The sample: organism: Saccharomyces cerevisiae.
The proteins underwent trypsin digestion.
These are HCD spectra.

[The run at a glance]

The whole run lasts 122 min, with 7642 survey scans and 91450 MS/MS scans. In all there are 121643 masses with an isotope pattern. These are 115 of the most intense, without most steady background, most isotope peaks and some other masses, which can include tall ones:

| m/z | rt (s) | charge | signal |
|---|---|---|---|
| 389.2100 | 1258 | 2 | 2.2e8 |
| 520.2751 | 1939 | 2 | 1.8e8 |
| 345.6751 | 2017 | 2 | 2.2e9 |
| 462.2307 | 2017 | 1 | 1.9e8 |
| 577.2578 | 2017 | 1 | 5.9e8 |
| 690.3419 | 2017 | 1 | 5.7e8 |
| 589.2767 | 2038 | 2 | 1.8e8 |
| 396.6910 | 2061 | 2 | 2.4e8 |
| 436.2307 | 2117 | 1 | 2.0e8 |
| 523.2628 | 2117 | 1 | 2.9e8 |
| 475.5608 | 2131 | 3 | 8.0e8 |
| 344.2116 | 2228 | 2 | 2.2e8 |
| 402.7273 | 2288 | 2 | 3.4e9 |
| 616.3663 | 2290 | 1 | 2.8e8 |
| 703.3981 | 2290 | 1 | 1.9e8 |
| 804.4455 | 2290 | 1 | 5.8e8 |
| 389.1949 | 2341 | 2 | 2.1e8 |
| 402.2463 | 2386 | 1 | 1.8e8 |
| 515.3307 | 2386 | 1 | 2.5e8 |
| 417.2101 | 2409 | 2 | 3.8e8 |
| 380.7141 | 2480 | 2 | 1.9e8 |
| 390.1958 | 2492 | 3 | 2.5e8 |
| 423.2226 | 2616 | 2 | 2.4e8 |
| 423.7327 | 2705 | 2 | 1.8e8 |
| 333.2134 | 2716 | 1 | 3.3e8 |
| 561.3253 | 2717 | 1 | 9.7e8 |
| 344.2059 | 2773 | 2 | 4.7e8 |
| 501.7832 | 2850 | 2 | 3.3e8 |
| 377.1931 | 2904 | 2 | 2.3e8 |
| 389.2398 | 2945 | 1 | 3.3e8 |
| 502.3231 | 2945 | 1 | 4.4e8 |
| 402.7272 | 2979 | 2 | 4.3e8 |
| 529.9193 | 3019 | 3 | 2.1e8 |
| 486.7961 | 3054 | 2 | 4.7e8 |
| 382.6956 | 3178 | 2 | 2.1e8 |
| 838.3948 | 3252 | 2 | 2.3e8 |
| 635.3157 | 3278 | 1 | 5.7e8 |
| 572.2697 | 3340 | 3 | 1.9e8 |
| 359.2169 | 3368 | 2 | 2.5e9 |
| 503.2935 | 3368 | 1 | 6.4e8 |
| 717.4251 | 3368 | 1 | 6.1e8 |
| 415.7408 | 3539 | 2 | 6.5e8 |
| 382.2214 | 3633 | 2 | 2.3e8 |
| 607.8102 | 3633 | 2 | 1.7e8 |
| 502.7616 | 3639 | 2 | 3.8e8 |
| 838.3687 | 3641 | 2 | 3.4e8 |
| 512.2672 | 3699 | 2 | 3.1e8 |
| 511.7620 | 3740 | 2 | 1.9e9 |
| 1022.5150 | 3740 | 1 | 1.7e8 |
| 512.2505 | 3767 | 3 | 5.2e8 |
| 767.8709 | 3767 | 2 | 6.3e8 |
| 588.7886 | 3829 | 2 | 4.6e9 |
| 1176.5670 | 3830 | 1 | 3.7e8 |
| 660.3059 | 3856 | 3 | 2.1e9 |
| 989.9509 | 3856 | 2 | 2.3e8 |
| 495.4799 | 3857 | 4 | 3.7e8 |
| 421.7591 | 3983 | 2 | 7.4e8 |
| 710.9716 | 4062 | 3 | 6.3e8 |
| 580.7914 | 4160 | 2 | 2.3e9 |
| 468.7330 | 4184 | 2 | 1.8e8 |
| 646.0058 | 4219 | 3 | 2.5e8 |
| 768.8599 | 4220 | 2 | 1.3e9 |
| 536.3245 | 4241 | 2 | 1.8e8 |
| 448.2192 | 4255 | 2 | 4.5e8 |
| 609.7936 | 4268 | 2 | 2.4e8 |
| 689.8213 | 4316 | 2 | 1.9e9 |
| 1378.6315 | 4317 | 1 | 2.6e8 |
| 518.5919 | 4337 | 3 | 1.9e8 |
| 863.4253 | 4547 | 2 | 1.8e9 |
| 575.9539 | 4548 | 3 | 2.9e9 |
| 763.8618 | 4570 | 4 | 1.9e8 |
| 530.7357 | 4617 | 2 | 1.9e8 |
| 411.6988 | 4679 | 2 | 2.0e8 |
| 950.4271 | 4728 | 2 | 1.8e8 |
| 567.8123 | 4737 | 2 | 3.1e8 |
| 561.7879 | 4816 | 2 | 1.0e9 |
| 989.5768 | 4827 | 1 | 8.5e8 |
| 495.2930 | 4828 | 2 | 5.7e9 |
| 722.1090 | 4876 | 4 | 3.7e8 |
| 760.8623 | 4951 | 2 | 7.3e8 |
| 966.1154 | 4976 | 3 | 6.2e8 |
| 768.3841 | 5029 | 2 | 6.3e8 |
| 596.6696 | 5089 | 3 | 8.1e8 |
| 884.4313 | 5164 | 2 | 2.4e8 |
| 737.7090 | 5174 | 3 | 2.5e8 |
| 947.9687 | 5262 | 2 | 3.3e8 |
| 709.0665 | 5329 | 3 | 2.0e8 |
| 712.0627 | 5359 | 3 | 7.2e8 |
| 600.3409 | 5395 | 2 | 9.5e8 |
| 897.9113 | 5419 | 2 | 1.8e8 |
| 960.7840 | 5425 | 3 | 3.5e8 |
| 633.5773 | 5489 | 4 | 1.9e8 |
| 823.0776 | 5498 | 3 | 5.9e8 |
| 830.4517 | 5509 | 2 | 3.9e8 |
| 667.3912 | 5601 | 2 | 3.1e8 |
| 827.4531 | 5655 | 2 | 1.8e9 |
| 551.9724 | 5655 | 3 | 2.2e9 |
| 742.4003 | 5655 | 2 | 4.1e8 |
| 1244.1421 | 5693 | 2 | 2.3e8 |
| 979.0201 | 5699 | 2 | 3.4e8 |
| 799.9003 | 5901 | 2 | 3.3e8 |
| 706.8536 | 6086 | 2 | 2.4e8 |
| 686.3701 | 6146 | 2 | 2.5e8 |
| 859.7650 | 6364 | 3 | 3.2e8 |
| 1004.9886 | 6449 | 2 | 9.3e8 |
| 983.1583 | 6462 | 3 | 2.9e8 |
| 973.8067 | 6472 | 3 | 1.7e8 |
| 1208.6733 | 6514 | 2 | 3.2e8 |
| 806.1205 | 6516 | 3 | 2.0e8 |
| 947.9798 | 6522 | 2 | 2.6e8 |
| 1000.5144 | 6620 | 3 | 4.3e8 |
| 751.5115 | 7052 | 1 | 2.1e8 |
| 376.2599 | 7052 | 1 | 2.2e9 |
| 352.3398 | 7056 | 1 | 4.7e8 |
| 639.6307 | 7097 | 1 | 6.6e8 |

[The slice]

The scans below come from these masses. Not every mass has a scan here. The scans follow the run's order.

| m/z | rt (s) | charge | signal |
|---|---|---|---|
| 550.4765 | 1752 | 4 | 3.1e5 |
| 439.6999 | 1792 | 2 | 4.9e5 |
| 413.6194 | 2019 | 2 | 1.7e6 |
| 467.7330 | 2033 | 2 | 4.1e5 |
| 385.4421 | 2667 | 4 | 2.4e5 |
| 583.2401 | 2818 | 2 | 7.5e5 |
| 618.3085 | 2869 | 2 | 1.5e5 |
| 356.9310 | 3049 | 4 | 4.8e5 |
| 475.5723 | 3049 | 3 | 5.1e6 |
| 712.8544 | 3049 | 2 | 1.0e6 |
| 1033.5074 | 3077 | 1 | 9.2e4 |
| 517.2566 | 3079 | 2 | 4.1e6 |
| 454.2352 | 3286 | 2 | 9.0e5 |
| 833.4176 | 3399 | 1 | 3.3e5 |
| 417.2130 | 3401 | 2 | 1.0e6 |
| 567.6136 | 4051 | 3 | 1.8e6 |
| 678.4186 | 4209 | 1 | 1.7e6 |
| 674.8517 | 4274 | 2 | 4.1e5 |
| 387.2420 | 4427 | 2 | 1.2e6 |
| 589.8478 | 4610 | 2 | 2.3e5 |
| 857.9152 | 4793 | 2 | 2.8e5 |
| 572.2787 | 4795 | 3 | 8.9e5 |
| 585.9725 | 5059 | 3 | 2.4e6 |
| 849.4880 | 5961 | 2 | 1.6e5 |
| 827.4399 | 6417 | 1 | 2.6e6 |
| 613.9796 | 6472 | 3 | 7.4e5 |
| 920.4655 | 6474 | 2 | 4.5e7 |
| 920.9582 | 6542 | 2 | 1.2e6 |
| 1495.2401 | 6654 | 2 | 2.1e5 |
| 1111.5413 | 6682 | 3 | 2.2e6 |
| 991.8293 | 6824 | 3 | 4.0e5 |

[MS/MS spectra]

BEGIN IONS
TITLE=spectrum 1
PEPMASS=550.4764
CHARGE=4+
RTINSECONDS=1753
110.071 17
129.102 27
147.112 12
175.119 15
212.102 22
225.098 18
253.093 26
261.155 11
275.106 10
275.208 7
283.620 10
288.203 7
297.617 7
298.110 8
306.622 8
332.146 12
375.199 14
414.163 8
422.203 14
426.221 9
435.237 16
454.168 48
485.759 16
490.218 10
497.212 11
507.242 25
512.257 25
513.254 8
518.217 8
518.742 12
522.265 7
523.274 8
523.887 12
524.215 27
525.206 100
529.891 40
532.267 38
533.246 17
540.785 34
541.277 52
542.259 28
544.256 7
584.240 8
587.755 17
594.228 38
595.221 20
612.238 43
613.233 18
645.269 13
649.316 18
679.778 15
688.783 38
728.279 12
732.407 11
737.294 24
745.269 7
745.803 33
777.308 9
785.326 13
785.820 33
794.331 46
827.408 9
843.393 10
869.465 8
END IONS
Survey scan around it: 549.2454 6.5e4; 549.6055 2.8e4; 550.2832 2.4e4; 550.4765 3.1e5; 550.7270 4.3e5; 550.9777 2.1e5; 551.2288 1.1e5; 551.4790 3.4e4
Proposed peptides: {"HDSNASPNSDSEDGHHHNNK": 0.99}
Labelled peaks:
| m/z | ion |
|---|---|
| 110.071 | imm. H |
| 129.102 | y1-H2O |
| 147.112 | y1 |
| 212.102 | PN internal |
| 225.098 | a2 |
| 253.093 | b2 |
| 261.155 | y2 |
| 297.617 | b6-H2O²⁺ |
| 298.110 | b6-NH3²⁺ |
| 306.622 | b6²⁺ |
| 332.146 | GHH internal |
| 375.199 | y3 |
| 414.163 | PNSD internal |
| 422.203 | y7²⁺ |
| 454.168 | b4 |
| 497.212 | a5 |
| 512.257 | y4 |
| 525.206 | b5 |
| 529.891 | y14³⁺ |
| 584.240 | a6 |
| 587.755 | y10²⁺ |
| 594.228 | b6-H2O |
| 612.238 | b6 |
| 645.269 | y11²⁺ |
| 649.316 | y5 |
| 679.778 | y12-H2O²⁺ |
| 688.783 | y12²⁺ |
| 737.294 | y13-NH3²⁺ |
| 745.803 | y13²⁺ |
| 785.326 | y14-H2O²⁺ |
| 785.820 | y14-NH3²⁺ |
| 794.331 | y14²⁺ |
| 843.393 | y7 |

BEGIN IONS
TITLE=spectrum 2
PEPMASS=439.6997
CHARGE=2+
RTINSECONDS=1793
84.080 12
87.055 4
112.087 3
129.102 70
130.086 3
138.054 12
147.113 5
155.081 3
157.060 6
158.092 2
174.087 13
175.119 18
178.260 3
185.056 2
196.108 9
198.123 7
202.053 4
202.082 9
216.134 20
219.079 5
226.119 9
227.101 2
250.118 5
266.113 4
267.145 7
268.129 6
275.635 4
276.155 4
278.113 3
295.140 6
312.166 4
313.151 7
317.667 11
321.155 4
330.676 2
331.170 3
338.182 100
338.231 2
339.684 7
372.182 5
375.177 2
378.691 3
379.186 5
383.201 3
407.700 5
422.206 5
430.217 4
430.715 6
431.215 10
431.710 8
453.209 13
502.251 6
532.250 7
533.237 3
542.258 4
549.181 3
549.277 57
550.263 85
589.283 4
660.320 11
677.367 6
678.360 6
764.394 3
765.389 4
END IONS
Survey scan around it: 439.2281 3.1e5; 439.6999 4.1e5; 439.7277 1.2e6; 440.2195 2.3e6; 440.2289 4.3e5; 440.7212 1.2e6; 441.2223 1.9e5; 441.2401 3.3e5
Proposed peptides: {"AM[Oxidation]ASPEEK": 0.90}
Labelled peaks:
| m/z | ion |
|---|---|
| 84.080 | imm. K-NH3 |
| 129.102 | y1-H2O |
| 130.086 | y1-NH3 |
| 147.113 | y1 |
| 155.081 | b2-CH4SO |
| 219.079 | b2 |
| 226.119 | b3-CH4SO |
| 276.155 | y2 |
| 313.151 | b4-CH4SO |
| 407.700 | prec-CH4SO²⁺ |
| 502.251 | y4 |
| 589.283 | y5 |
| 660.320 | y6 |

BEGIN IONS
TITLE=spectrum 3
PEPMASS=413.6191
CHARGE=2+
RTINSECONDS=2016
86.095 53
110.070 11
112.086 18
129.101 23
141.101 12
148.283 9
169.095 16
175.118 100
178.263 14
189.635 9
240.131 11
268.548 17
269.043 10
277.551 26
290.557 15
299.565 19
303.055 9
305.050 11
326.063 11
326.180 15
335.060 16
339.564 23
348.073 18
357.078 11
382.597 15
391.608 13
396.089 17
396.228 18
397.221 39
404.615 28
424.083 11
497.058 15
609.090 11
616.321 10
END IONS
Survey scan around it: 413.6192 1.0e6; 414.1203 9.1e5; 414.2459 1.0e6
Proposed peptides: unidentified

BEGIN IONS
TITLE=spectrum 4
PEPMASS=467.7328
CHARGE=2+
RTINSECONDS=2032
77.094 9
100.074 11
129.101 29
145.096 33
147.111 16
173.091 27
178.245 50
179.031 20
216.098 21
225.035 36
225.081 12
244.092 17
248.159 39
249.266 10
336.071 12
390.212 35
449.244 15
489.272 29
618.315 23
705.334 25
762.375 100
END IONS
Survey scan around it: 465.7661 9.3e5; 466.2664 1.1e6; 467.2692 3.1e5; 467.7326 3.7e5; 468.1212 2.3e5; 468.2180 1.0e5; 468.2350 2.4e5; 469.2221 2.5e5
Proposed peptides: not identified

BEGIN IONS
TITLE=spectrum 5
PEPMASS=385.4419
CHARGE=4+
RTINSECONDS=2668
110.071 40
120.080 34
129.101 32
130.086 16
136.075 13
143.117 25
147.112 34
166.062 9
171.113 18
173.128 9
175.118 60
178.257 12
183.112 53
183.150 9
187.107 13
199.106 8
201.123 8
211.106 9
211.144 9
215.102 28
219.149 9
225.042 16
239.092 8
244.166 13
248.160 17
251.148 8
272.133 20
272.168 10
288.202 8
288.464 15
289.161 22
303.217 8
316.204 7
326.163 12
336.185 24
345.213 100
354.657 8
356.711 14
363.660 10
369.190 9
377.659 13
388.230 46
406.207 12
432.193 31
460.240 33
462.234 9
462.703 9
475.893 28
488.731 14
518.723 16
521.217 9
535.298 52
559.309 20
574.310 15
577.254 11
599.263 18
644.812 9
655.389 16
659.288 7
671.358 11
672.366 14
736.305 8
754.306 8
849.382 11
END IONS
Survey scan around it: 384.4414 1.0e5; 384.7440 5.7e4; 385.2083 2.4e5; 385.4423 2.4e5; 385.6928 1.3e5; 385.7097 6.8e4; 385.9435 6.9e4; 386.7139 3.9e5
Proposed peptides: {"LHDREESHFVNR": 0.99}
Labelled peaks:
| m/z | ion |
|---|---|
| 110.071 | imm. H |
| 120.080 | imm. F |
| 175.118 | y1 |
| 251.148 | b2 |
| 272.133 | y2-NH3 |
| 289.161 | y2 |
| 326.163 | b5²⁺ |
| 388.230 | y3 |
| 475.893 | y11³⁺ |
| 535.298 | y4 |
| 644.812 | y10²⁺ |
| 672.366 | y5 |
| 849.382 | b7-H2O |

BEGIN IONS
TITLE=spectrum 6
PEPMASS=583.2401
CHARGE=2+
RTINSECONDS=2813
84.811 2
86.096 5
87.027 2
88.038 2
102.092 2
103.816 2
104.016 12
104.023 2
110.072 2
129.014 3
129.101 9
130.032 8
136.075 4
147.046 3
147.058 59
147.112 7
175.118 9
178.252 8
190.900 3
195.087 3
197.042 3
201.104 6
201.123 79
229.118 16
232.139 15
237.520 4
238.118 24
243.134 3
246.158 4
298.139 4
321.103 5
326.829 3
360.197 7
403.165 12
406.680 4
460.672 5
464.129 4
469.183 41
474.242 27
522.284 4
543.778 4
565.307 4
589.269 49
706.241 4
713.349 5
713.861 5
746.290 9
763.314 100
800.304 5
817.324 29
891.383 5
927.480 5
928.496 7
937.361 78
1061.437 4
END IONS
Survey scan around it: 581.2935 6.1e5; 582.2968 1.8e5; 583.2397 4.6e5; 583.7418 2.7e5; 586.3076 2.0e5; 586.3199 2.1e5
Proposed peptides: {"DLC[+71.0371]C[+71.0371]DNQGR": 0.90}
Labelled peaks:
| m/z | ion |
|---|---|
| 86.096 | imm. L/I |
| 88.038 | a1 |
| 175.118 | y1 |
| 201.123 | a2 |
| 229.118 | b2 |
| 232.139 | y2 |
| 360.197 | y3 |
| 403.165 | b3 |
| 460.672 | y7-NH3²⁺ |
| 464.129 | C[+71.0371]C[+71.0371]D internal |
| 469.183 | y7²⁺ |
| 474.242 | y4 |
| 589.269 | y5 |
| 746.290 | y6-NH3 |
| 763.314 | y6 |
| 937.361 | y7 |

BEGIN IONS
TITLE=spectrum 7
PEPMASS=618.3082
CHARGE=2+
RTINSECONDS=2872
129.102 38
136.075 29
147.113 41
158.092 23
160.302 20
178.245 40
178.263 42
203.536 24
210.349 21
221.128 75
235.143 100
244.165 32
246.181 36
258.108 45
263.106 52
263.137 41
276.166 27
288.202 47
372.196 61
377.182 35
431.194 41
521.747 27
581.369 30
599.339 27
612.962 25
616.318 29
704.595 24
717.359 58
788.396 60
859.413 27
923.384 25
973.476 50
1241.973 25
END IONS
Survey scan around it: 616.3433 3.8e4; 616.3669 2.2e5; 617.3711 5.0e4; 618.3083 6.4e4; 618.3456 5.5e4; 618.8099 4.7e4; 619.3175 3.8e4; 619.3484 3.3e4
Proposed peptides: {"YVNAATGKPAPM[Oxidation]": 0.99}
Labelled peaks:
| m/z | ion |
|---|---|
| 136.075 | imm. Y |
| 235.143 | a2 |
| 263.106 | y2 |
| 263.137 | b2 |
| 377.182 | b3 |
| 431.194 | y4 |
| 616.318 | y6 |
| 717.359 | y7 |
| 788.396 | y8 |
| 973.476 | y10 |

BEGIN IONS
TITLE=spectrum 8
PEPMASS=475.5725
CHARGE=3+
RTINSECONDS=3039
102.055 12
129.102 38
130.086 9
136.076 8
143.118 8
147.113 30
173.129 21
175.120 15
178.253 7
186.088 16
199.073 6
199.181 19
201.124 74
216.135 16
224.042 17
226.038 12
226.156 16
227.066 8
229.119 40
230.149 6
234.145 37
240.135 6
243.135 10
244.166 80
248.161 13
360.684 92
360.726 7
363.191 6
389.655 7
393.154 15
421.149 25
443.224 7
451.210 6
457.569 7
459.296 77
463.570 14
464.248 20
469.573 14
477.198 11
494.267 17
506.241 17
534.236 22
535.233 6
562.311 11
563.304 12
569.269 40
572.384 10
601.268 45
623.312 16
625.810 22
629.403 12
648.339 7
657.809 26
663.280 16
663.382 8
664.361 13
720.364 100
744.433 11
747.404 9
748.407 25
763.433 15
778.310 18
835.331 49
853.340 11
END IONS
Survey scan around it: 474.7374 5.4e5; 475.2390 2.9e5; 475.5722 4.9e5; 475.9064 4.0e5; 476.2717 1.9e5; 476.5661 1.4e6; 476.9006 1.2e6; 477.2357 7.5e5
Proposed peptides: {"EDGHLEDGLSKPK": 0.99}
Labelled peaks:
| m/z | ion |
|---|---|
| 102.055 | a1 |
| 129.102 | y1-H2O |
| 130.086 | y1-NH3 |
| 147.113 | y1 |
| 226.156 | y2-H2O |
| 227.066 | b2-H2O |
| 230.149 | y4²⁺ |
| 244.166 | y2 |
| 389.655 | b7-H2O²⁺ |
| 421.149 | b4-H2O |
| 459.296 | y4 |
| 469.573 | prec-H2O³⁺ |
| 534.236 | b5-H2O |
| 562.311 | y10²⁺ |
| 572.384 | y5 |
| 629.403 | y6 |
| 648.339 | y12²⁺ |
| 663.280 | b6-H2O |
| 744.433 | y7 |
| 778.310 | b7-H2O |
| 835.331 | b8-H2O |
| 853.340 | b8 |

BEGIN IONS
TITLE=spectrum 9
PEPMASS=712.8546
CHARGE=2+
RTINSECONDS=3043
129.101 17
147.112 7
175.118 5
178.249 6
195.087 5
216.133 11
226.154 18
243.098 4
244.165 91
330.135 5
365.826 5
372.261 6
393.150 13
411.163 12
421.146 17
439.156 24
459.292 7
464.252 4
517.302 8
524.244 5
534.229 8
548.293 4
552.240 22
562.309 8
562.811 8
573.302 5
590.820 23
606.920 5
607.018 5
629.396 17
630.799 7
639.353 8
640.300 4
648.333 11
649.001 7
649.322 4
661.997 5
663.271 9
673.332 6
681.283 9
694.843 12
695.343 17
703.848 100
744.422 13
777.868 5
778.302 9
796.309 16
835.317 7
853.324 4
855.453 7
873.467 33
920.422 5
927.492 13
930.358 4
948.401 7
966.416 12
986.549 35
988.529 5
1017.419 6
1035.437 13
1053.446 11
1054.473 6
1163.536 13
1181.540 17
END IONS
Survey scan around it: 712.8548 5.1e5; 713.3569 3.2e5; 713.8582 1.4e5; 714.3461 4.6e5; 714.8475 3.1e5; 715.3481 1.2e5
Same neutral mass as scan 8, at another charge and at about the same time. Recurring here: scan 8's b8, y1, y2, y4, y6, y7, y10²⁺ and y12²⁺.
Proposed peptides: {"EDGHLEDGLSKPK": 0.99}
Labelled peaks:
| m/z | ion |
|---|---|
| 129.101 | y1-H2O |
| 147.112 | y1 |
| 195.087 | GH internal |
| 216.133 | SK internal |
| 226.154 | y2-H2O |
| 244.165 | y2 |
| 372.261 | y3 |
| 411.163 | a4 |
| 421.146 | b4-H2O |
| 439.156 | b4 |
| 459.292 | y4 |
| 524.244 | a5 |
| 534.229 | b5-H2O |
| 552.240 | b5 |
| 562.309 | y10²⁺ |
| 562.811 | y10²⁺ isotope |
| 590.820 | y11²⁺ |
| 629.396 | y6 |
| 630.799 | b12-H2O²⁺ |
| 648.333 | y12²⁺ |
| 663.271 | b6-H2O |
| 681.283 | b6 |
| 703.848 | prec-H2O²⁺ |
| 744.422 | y7 |
| 778.302 | b7-H2O |
| 796.309 | b7 |
| 835.317 | b8-H2O |
| 853.324 | b8 |
| 855.453 | y8-H2O |
| 873.467 | y8 |
| 948.401 | b9-H2O |
| 966.416 | b9 |
| 986.549 | y9 |
| 1035.437 | b10-H2O |
| 1053.446 | b10 |
| 1163.536 | b11-H2O |
| 1181.540 | b11 |

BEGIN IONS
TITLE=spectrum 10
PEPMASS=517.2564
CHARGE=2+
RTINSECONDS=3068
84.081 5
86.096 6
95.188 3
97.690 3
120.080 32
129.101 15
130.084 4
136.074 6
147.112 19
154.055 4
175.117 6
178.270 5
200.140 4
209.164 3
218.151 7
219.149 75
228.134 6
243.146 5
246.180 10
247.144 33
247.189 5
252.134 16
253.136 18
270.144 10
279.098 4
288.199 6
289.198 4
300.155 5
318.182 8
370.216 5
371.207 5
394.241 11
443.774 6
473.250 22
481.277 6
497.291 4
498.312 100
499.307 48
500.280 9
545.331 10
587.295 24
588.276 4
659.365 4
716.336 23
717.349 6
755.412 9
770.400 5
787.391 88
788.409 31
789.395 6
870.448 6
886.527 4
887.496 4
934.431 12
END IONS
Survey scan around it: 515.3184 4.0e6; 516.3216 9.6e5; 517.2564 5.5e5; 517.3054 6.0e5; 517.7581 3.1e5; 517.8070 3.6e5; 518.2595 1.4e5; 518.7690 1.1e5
Proposed peptides: {"VFAENPNSR": 0.99}
Labelled peaks:
| m/z | ion |
|---|---|
| 120.080 | imm. F |
| 175.117 | y1 |
| 219.149 | a2 |
| 247.144 | b2 |
| 318.182 | b3 |
| 473.250 | y4 |
| 587.295 | y5 |
| 716.336 | y6 |
| 934.431 | y8 |

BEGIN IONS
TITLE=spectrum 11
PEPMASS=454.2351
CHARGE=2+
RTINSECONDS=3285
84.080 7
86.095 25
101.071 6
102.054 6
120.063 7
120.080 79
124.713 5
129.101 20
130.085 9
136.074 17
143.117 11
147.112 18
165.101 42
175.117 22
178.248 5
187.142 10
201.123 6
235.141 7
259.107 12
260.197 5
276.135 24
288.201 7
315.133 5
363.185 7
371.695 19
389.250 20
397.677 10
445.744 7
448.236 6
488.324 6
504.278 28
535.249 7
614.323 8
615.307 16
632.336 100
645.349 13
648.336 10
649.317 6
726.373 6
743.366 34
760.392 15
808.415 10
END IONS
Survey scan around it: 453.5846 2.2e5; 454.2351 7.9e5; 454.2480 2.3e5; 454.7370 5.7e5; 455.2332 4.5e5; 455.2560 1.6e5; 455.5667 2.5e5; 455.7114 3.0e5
Proposed peptides: {"FQQDTLR": 0.99}
Labelled peaks:
| m/z | ion |
|---|---|
| 86.095 | imm. L/I |
| 101.071 | imm. Q |
| 120.080 | imm. F |
| 175.117 | y1 |
| 259.107 | b2-NH3 |
| 276.135 | b2 |
| 288.201 | y2 |
| 371.695 | y6-H2O²⁺ |
| 389.250 | y3 |
| 504.278 | y4 |
| 614.323 | y5-H2O |
| 615.307 | y5-NH3 |
| 632.336 | y5 |
| 743.366 | y6-NH3 |
| 760.392 | y6 |

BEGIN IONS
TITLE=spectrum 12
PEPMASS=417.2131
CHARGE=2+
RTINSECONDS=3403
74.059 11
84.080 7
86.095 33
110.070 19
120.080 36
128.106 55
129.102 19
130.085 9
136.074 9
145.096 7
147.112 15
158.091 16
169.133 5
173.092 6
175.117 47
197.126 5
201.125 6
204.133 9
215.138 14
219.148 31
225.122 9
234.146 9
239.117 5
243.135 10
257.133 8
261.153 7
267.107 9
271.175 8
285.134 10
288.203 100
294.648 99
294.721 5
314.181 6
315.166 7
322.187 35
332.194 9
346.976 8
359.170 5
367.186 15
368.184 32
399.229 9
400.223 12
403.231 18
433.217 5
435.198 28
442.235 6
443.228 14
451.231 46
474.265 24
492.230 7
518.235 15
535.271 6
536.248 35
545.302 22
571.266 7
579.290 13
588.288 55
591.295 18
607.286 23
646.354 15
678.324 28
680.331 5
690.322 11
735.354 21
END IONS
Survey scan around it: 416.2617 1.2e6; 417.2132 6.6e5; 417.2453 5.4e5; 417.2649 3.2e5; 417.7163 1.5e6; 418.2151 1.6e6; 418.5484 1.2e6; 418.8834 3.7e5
Proposed peptides: {"[+42.0106]-LAATC[+71.0371]NK": 0.90}
Labelled peaks:
| m/z | ion |
|---|---|
| 74.059 | imm. T |
| 84.080 | imm. K-NH3 |
| 86.095 | imm. L/I |
| 128.106 | a1 |
| 129.102 | y1-H2O |
| 130.085 | y1-NH3 |
| 147.112 | y1 |
| 261.153 | y2 |
| 399.229 | b4 |
| 435.198 | y3 |
| 518.235 | y4-H2O |
| 536.248 | y4 |
| 607.286 | y5 |
| 678.324 | y6 |

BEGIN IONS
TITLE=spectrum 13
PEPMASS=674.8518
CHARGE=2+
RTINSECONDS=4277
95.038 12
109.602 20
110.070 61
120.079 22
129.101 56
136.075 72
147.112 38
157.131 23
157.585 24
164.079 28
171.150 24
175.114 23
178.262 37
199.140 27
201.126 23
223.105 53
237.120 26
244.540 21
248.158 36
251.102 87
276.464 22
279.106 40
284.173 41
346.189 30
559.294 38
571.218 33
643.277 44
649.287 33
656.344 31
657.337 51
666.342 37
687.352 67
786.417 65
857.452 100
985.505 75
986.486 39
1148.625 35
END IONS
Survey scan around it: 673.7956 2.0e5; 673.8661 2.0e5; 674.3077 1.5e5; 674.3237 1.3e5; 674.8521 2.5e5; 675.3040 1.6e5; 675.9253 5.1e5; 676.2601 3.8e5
Proposed peptides: {"SYIQAVQNVGNR": 0.99}
Labelled peaks:
| m/z | ion |
|---|---|
| 136.075 | imm. Y |
| 223.105 | a2 |
| 251.102 | b2 |
| 346.189 | y3 |
| 559.294 | y5 |
| 666.342 | prec-NH3²⁺ |
| 687.352 | y6 |
| 786.417 | y7 |
| 857.452 | y8 |
| 985.505 | y9 |
| 986.486 | b9-NH3 |

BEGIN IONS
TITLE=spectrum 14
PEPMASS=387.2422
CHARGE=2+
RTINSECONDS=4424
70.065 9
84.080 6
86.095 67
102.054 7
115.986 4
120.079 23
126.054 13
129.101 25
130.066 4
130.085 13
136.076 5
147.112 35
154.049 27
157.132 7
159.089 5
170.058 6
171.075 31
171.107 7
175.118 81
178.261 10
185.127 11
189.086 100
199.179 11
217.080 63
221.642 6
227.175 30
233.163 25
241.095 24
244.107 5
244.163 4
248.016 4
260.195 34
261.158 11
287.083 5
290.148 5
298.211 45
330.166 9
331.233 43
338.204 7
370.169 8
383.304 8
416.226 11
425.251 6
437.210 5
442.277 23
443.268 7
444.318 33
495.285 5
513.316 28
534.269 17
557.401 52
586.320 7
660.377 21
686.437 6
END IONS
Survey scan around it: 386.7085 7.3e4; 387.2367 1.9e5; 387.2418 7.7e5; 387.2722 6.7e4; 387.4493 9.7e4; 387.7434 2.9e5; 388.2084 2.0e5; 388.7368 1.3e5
Proposed peptides: {"SELLAIK": 0.80, "SELIALK": 0.20}
Leucine and isoleucine cannot be told apart here.
Labelled peaks for the first candidate:
| m/z | ion |
|---|---|
| 84.080 | imm. K-NH3 |
| 86.095 | imm. L/I |
| 102.054 | imm. E |
| 129.101 | y1-H2O |
| 130.085 | y1-NH3 |
| 147.112 | y1 |
| 157.132 | LA-CO internal |
| 185.127 | LA internal |
| 189.086 | a2 |
| 199.179 | LL-CO internal |
| 217.080 | b2 |
| 227.175 | LL internal |
| 260.195 | y2 |
| 298.211 | LLA internal |
| 330.166 | b3 |
| 331.233 | y3 |
| 444.318 | y4 |
| 557.401 | y5 |
| 686.437 | y6 |

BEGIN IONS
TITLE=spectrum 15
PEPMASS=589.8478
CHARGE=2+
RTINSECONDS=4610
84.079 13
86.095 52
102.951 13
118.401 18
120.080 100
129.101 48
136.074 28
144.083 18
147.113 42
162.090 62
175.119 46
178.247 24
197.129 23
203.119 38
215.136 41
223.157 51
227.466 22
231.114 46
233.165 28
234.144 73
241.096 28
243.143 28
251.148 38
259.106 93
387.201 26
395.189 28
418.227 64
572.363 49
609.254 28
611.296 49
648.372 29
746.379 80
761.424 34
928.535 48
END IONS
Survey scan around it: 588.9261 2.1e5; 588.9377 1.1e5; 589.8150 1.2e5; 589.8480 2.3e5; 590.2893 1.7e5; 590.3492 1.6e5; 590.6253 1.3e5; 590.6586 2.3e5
Proposed peptides: {"HINLGLLPSSK": 0.99}
Labelled peaks:
| m/z | ion |
|---|---|
| 84.079 | imm. K-NH3 |
| 86.095 | imm. L/I |
| 129.101 | y1-H2O |
| 147.113 | y1 |
| 223.157 | a2 |
| 234.144 | y2 |
| 251.148 | b2 |
| 418.227 | y4 |
| 648.372 | b6 |
| 928.535 | y9 |

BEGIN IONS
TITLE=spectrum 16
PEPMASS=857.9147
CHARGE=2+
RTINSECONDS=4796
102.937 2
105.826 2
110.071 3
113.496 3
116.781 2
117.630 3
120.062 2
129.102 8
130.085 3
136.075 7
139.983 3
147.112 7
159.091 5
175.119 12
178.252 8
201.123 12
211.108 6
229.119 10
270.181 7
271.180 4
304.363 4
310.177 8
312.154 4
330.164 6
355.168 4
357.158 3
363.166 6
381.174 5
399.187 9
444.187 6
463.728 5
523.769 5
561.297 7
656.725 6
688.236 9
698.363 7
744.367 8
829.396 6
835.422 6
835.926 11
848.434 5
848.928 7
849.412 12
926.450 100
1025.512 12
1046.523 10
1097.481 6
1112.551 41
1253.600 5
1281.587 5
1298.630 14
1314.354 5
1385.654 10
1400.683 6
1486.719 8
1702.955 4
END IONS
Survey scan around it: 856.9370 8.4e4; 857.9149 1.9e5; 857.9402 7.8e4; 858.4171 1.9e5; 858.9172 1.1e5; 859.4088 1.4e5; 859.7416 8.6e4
Proposed peptides: {"EVTSWSVPMHSAIDR": 0.99}
Labelled peaks:
| m/z | ion |
|---|---|
| 110.071 | imm. H |
| 159.091 | imm. W |
| 175.119 | y1 |
| 201.123 | a2 |
| 211.108 | b2-H2O |
| 229.119 | b2 |
| 312.154 | b3-H2O |
| 330.164 | b3 |
| 399.187 | b4-H2O |
| 463.728 | y8²⁺ |
| 561.297 | y5 |
| 698.363 | y6 |
| 829.396 | y7 |
| 849.412 | prec-NH3²⁺ |
| 926.450 | y8 |
| 1025.512 | y9 |
| 1112.551 | y10 |
| 1281.587 | y11-NH3 |
| 1298.630 | y11 |
| 1385.654 | y12 |
| 1486.719 | y13 |

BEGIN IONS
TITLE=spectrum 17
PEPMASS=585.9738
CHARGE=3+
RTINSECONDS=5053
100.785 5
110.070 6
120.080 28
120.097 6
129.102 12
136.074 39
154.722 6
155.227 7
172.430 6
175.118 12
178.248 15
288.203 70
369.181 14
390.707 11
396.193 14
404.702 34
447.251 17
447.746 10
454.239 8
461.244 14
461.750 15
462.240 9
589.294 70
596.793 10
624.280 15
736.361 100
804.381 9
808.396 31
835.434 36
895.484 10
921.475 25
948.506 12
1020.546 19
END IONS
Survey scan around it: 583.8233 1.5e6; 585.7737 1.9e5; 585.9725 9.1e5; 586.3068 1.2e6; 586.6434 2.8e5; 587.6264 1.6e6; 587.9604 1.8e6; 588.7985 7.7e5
Proposed peptides: {"DNKEHLAIVFGEDIR": 0.99}
Labelled peaks:
| m/z | ion |
|---|---|
| 110.070 | imm. H |
| 120.080 | imm. F |
| 175.118 | y1 |
| 288.203 | y2 |
| 369.181 | b6²⁺ |
| 396.193 | b7-NH3²⁺ |
| 404.702 | b7²⁺ |
| 461.244 | b8²⁺ |
| 589.294 | y5 |
| 624.280 | b5 |
| 736.361 | y6 |
| 808.396 | b7 |
| 835.434 | y7 |
| 921.475 | b8 |
| 948.506 | y8 |
| 1020.546 | b9 |

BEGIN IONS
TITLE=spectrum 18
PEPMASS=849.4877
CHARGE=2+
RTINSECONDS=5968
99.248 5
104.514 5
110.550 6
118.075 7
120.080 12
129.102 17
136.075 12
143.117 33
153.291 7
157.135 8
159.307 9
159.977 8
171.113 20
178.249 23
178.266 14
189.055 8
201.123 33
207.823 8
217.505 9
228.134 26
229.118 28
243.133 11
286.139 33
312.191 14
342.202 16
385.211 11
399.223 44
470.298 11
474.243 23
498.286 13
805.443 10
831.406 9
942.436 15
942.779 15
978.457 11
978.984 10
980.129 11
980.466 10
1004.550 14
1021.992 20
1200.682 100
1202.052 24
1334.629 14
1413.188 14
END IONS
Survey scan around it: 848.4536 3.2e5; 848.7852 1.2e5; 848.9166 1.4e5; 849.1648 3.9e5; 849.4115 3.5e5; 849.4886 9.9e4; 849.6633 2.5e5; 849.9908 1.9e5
Proposed peptides: {"DILGVPVTATDVEIKK": 0.90}
Labelled peaks:
| m/z | ion |
|---|---|
| 129.102 | y1-H2O |
| 201.123 | a2 |
| 229.118 | b2 |
| 342.202 | b3 |
| 399.223 | b4 |
| 470.298 | VEIK internal |
| 1200.682 | y11 |

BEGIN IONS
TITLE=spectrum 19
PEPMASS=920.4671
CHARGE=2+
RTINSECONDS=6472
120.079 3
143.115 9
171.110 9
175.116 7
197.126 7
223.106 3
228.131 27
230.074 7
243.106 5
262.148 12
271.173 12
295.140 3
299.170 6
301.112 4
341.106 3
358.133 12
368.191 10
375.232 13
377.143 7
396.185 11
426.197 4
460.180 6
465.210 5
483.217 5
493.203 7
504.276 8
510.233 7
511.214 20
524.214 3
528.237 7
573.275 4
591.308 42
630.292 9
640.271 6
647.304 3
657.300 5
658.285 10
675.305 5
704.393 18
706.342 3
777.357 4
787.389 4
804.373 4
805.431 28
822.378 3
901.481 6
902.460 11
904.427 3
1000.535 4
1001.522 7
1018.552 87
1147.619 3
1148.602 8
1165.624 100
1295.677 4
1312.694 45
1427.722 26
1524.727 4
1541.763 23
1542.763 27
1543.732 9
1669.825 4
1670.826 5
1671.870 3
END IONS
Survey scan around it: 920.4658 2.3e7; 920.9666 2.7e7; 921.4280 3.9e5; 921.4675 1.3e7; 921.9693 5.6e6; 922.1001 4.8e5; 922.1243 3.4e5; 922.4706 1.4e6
Proposed peptides: {"GLGANDFFVNTISELSR": 0.99}
Labelled peaks:
| m/z | ion |
|---|---|
| 120.079 | imm. F |
| 143.115 | a2 |
| 171.110 | b2 |
| 175.116 | y1 |
| 228.131 | b3 |
| 230.074 | ND internal |
| 243.106 | GAN internal |
| 262.148 | y2 |
| 271.173 | a4 |
| 299.170 | b4 |
| 301.112 | AND internal |
| 358.133 | GAND internal |
| 375.232 | y3 |
| 377.143 | NDF internal |
| 396.185 | b5-NH3 |
| 504.276 | y4 |
| 510.233 | b6-H2O |
| 511.214 | b6-NH3 |
| 524.214 | NDFF internal |
| 528.237 | b6 |
| 591.308 | y5 |
| 657.300 | b7-H2O |
| 658.285 | b7-NH3 |
| 675.305 | b7 |
| 704.393 | y6 |
| 804.373 | b8-H2O |
| 805.431 | y7 |
| 822.378 | b8 |
| 901.481 | y8-H2O |
| 902.460 | y8-NH3 |
| 904.427 | b9-NH3 |
| 1000.535 | y9-H2O |
| 1001.522 | y9-NH3 |
| 1018.552 | y9 |
| 1147.619 | y10-H2O |
| 1148.602 | y10-NH3 |
| 1165.624 | y10 |
| 1295.677 | y11-NH3 |
| 1312.694 | y11 |
| 1427.722 | y12 |
| 1524.727 | y13-NH3 |
| 1541.763 | y13 |
| 1542.763 | y13 isotope |
| 1669.825 | y15 |
| 1670.826 | y15 isotope |

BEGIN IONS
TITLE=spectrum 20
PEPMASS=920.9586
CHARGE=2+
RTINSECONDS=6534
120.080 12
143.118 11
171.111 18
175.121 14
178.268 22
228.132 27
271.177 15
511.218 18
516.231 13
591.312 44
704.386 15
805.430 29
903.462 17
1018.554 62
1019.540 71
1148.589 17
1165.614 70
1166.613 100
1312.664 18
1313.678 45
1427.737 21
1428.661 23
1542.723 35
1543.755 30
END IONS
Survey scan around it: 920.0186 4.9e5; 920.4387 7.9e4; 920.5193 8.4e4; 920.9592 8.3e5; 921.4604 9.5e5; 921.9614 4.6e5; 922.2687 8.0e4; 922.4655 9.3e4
Proposed peptides: none found

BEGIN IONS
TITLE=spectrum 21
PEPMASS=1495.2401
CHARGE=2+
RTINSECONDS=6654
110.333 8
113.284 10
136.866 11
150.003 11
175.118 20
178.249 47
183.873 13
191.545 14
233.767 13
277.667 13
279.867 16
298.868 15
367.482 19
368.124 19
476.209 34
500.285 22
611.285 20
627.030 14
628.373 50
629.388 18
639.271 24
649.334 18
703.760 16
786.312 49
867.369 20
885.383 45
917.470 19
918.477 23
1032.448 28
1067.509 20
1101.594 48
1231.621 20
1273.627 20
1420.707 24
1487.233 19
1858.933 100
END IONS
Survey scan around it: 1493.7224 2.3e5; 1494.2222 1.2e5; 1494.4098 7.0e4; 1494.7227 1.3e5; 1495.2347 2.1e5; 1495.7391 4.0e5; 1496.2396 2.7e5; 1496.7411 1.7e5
Proposed peptides: {"[Acetyl]-FASAGYM[Oxidation]VFVPDILFGDAISSDKPIDR": 0.90}
Labelled peaks:
| m/z | ion |
|---|---|
| 175.118 | y1 |
| 368.124 | GYM[Oxidation] internal |
| 476.209 | b5 |
| 500.285 | y4 |
| 611.285 | a6 |
| 628.373 | y5 |
| 639.271 | b6 |
| 786.312 | b7 |
| 867.369 | b8-H2O |
| 885.383 | b8 |
| 917.470 | y8 |
| 1032.448 | b9 |
| 1101.594 | y10 |
| 1273.627 | y12 |
| 1420.707 | y13 |
| 1858.933 | y17 |

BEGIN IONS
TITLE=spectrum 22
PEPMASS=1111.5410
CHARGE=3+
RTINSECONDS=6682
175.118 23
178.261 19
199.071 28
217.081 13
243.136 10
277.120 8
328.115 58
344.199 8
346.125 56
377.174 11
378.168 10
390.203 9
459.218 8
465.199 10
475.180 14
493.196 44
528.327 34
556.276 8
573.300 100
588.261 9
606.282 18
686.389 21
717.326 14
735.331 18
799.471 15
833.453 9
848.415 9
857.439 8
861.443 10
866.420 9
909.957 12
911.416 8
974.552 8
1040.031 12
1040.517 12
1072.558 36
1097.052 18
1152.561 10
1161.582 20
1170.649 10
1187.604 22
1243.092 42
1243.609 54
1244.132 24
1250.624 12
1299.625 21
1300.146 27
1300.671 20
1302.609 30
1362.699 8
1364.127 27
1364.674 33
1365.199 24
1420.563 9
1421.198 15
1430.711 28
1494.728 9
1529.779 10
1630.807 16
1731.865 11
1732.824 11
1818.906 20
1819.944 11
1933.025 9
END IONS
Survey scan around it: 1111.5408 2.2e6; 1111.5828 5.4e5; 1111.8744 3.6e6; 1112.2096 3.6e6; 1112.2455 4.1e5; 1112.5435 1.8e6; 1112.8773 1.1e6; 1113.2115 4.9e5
Proposed peptides: {"DTEFIELYENFLSTTVKDDGSELLPVSDR": 0.99}
Labelled peaks:
| m/z | ion |
|---|---|
| 175.118 | y1 |
| 199.071 | b2-H2O |
| 217.081 | b2 |
| 277.120 | EF internal |
| 328.115 | b3-H2O |
| 346.125 | b3 |
| 377.174 | y3 |
| 378.168 | TEF internal |
| 390.203 | EFI internal |
| 459.218 | y4-NH3 |
| 465.199 | a4 |
| 475.180 | b4-H2O |
| 493.196 | b4 |
| 556.276 | y5-NH3 |
| 573.300 | y5 |
| 588.261 | b5-H2O |
| 606.282 | b5 |
| 686.389 | y6 |
| 735.331 | b6 |
| 799.471 | y7 |
| 848.415 | b7 |
| 857.439 | y16-H2O²⁺ |
| 909.957 | y17²⁺ |
| 1040.031 | y19²⁺ |
| 1072.558 | y10 |
| 1097.052 | y20²⁺ |
| 1152.561 | y21-H2O²⁺ |
| 1161.582 | y21²⁺ |
| 1187.604 | y11 |
| 1243.092 | y22²⁺ |
| 1299.625 | y23²⁺ |
| 1302.609 | y12 |
| 1430.711 | y13 |
| 1529.779 | y14 |
| 1630.807 | y15 |
| 1731.865 | y16 |
| 1818.906 | y17 |

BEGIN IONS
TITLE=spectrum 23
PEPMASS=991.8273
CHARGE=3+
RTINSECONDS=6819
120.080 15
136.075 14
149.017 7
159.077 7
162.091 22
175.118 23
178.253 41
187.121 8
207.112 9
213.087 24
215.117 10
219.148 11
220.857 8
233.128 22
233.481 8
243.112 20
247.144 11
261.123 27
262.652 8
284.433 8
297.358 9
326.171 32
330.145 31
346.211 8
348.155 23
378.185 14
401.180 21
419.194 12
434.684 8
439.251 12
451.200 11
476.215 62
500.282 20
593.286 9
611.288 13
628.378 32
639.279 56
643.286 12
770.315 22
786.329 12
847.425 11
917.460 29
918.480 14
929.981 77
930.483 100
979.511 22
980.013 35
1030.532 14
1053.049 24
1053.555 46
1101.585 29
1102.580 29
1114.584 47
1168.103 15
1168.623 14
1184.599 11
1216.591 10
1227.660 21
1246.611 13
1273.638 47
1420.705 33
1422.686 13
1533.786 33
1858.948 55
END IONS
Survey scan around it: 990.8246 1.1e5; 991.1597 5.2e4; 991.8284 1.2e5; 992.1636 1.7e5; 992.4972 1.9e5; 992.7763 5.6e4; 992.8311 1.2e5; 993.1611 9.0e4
Against scan 21, the neutral mass is about 16.01 Da lighter. Recurring here: that scan's y1, y4, y5, y8, y10, y12, y13 and y17. Shifted by that mass: scan 21's b7 to 770.315.
Proposed peptides: {"[Acetyl]-FASAGYMVFVPDILFGDAISSDKPIDR": 0.90}
Labelled peaks:
| m/z | ion |
|---|---|
| 120.080 | imm. F |
| 136.075 | imm. Y |
| 159.077 | AS internal |
| 162.091 | a1 |
| 175.118 | y1 |
| 213.087 | PD internal |
| 219.148 | VF-CO internal |
| 233.128 | a2 |
| 243.112 | b2-H2O |
| 247.144 | VF internal |
| 261.123 | b2 |
| 326.171 | PDI internal |
| 330.145 | b3-H2O |
| 346.211 | VFV internal |
| 348.155 | b3 |
| 378.185 | MVF internal |
| 401.180 | b4-H2O |
| 419.194 | b4 |
| 451.200 | GYMV internal |
| 476.215 | b5 |
| 500.282 | y4 |
| 628.378 | y5 |
| 639.279 | b6 |
| 770.315 | b7 |
| 917.460 | y8 |
| 929.981 | y17²⁺ |
| 930.483 | y17²⁺ isotope |
| 979.511 | y18²⁺ |
| 980.013 | y18²⁺ isotope |
| 1053.049 | y19²⁺ |
| 1053.555 | y19²⁺ isotope |
| 1101.585 | y10 |
| 1102.580 | y20²⁺ |
| 1168.103 | y21²⁺ |
| 1273.638 | y12 |
| 1420.705 | y13 |
| 1422.686 | b13-H2O |
| 1533.786 | y14 |
| 1858.948 | y17 |

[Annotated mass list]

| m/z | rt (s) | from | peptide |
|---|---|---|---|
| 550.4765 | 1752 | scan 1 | HDSNASPNSDSEDGHHHNNK |
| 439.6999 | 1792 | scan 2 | AM[Oxidation]ASPEEK |
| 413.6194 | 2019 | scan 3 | unassigned |
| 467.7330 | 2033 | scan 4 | unassigned |
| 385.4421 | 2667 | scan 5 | LHDREESHFVNR |
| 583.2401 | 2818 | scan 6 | DLC[+71.0371]C[+71.0371]DNQGR |
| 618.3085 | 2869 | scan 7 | YVNAATGKPAPM[Oxidation] |
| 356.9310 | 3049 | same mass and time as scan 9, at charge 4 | EDGHLEDGLSKPK |
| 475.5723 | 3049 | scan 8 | EDGHLEDGLSKPK |
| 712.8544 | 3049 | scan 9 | EDGHLEDGLSKPK |
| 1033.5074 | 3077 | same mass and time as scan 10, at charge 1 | VFAENPNSR |
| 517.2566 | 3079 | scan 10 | VFAENPNSR |
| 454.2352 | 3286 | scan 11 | FQQDTLR |
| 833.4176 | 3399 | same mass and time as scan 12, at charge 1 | [+42.0106]-LAATC[+71.0371]NK |
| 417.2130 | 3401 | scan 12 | [+42.0106]-LAATC[+71.0371]NK |
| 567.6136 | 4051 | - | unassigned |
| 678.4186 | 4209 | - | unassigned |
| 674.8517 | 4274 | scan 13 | SYIQAVQNVGNR |
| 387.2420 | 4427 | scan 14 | SELLAIK (I or L uncertain) |
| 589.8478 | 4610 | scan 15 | HINLGLLPSSK |
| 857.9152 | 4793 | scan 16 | EVTSWSVPMHSAIDR |
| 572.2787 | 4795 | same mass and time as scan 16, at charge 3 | EVTSWSVPMHSAIDR |
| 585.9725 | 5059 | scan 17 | DNKEHLAIVFGEDIR |
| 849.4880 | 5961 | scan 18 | DILGVPVTATDVEIKK |
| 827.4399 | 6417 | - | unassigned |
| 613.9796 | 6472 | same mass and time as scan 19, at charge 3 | GLGANDFFVNTISELSR |
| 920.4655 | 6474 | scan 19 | GLGANDFFVNTISELSR |
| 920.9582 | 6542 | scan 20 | unassigned |
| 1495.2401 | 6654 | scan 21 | [Acetyl]-FASAGYM[Oxidation]VFVPDILFGDAISSDKPIDR |
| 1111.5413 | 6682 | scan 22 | DTEFIELYENFLSTTVKDDGSELLPVSDR |
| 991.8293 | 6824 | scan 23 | [Acetyl]-FASAGYMVFVPDILFGDAISSDKPIDR |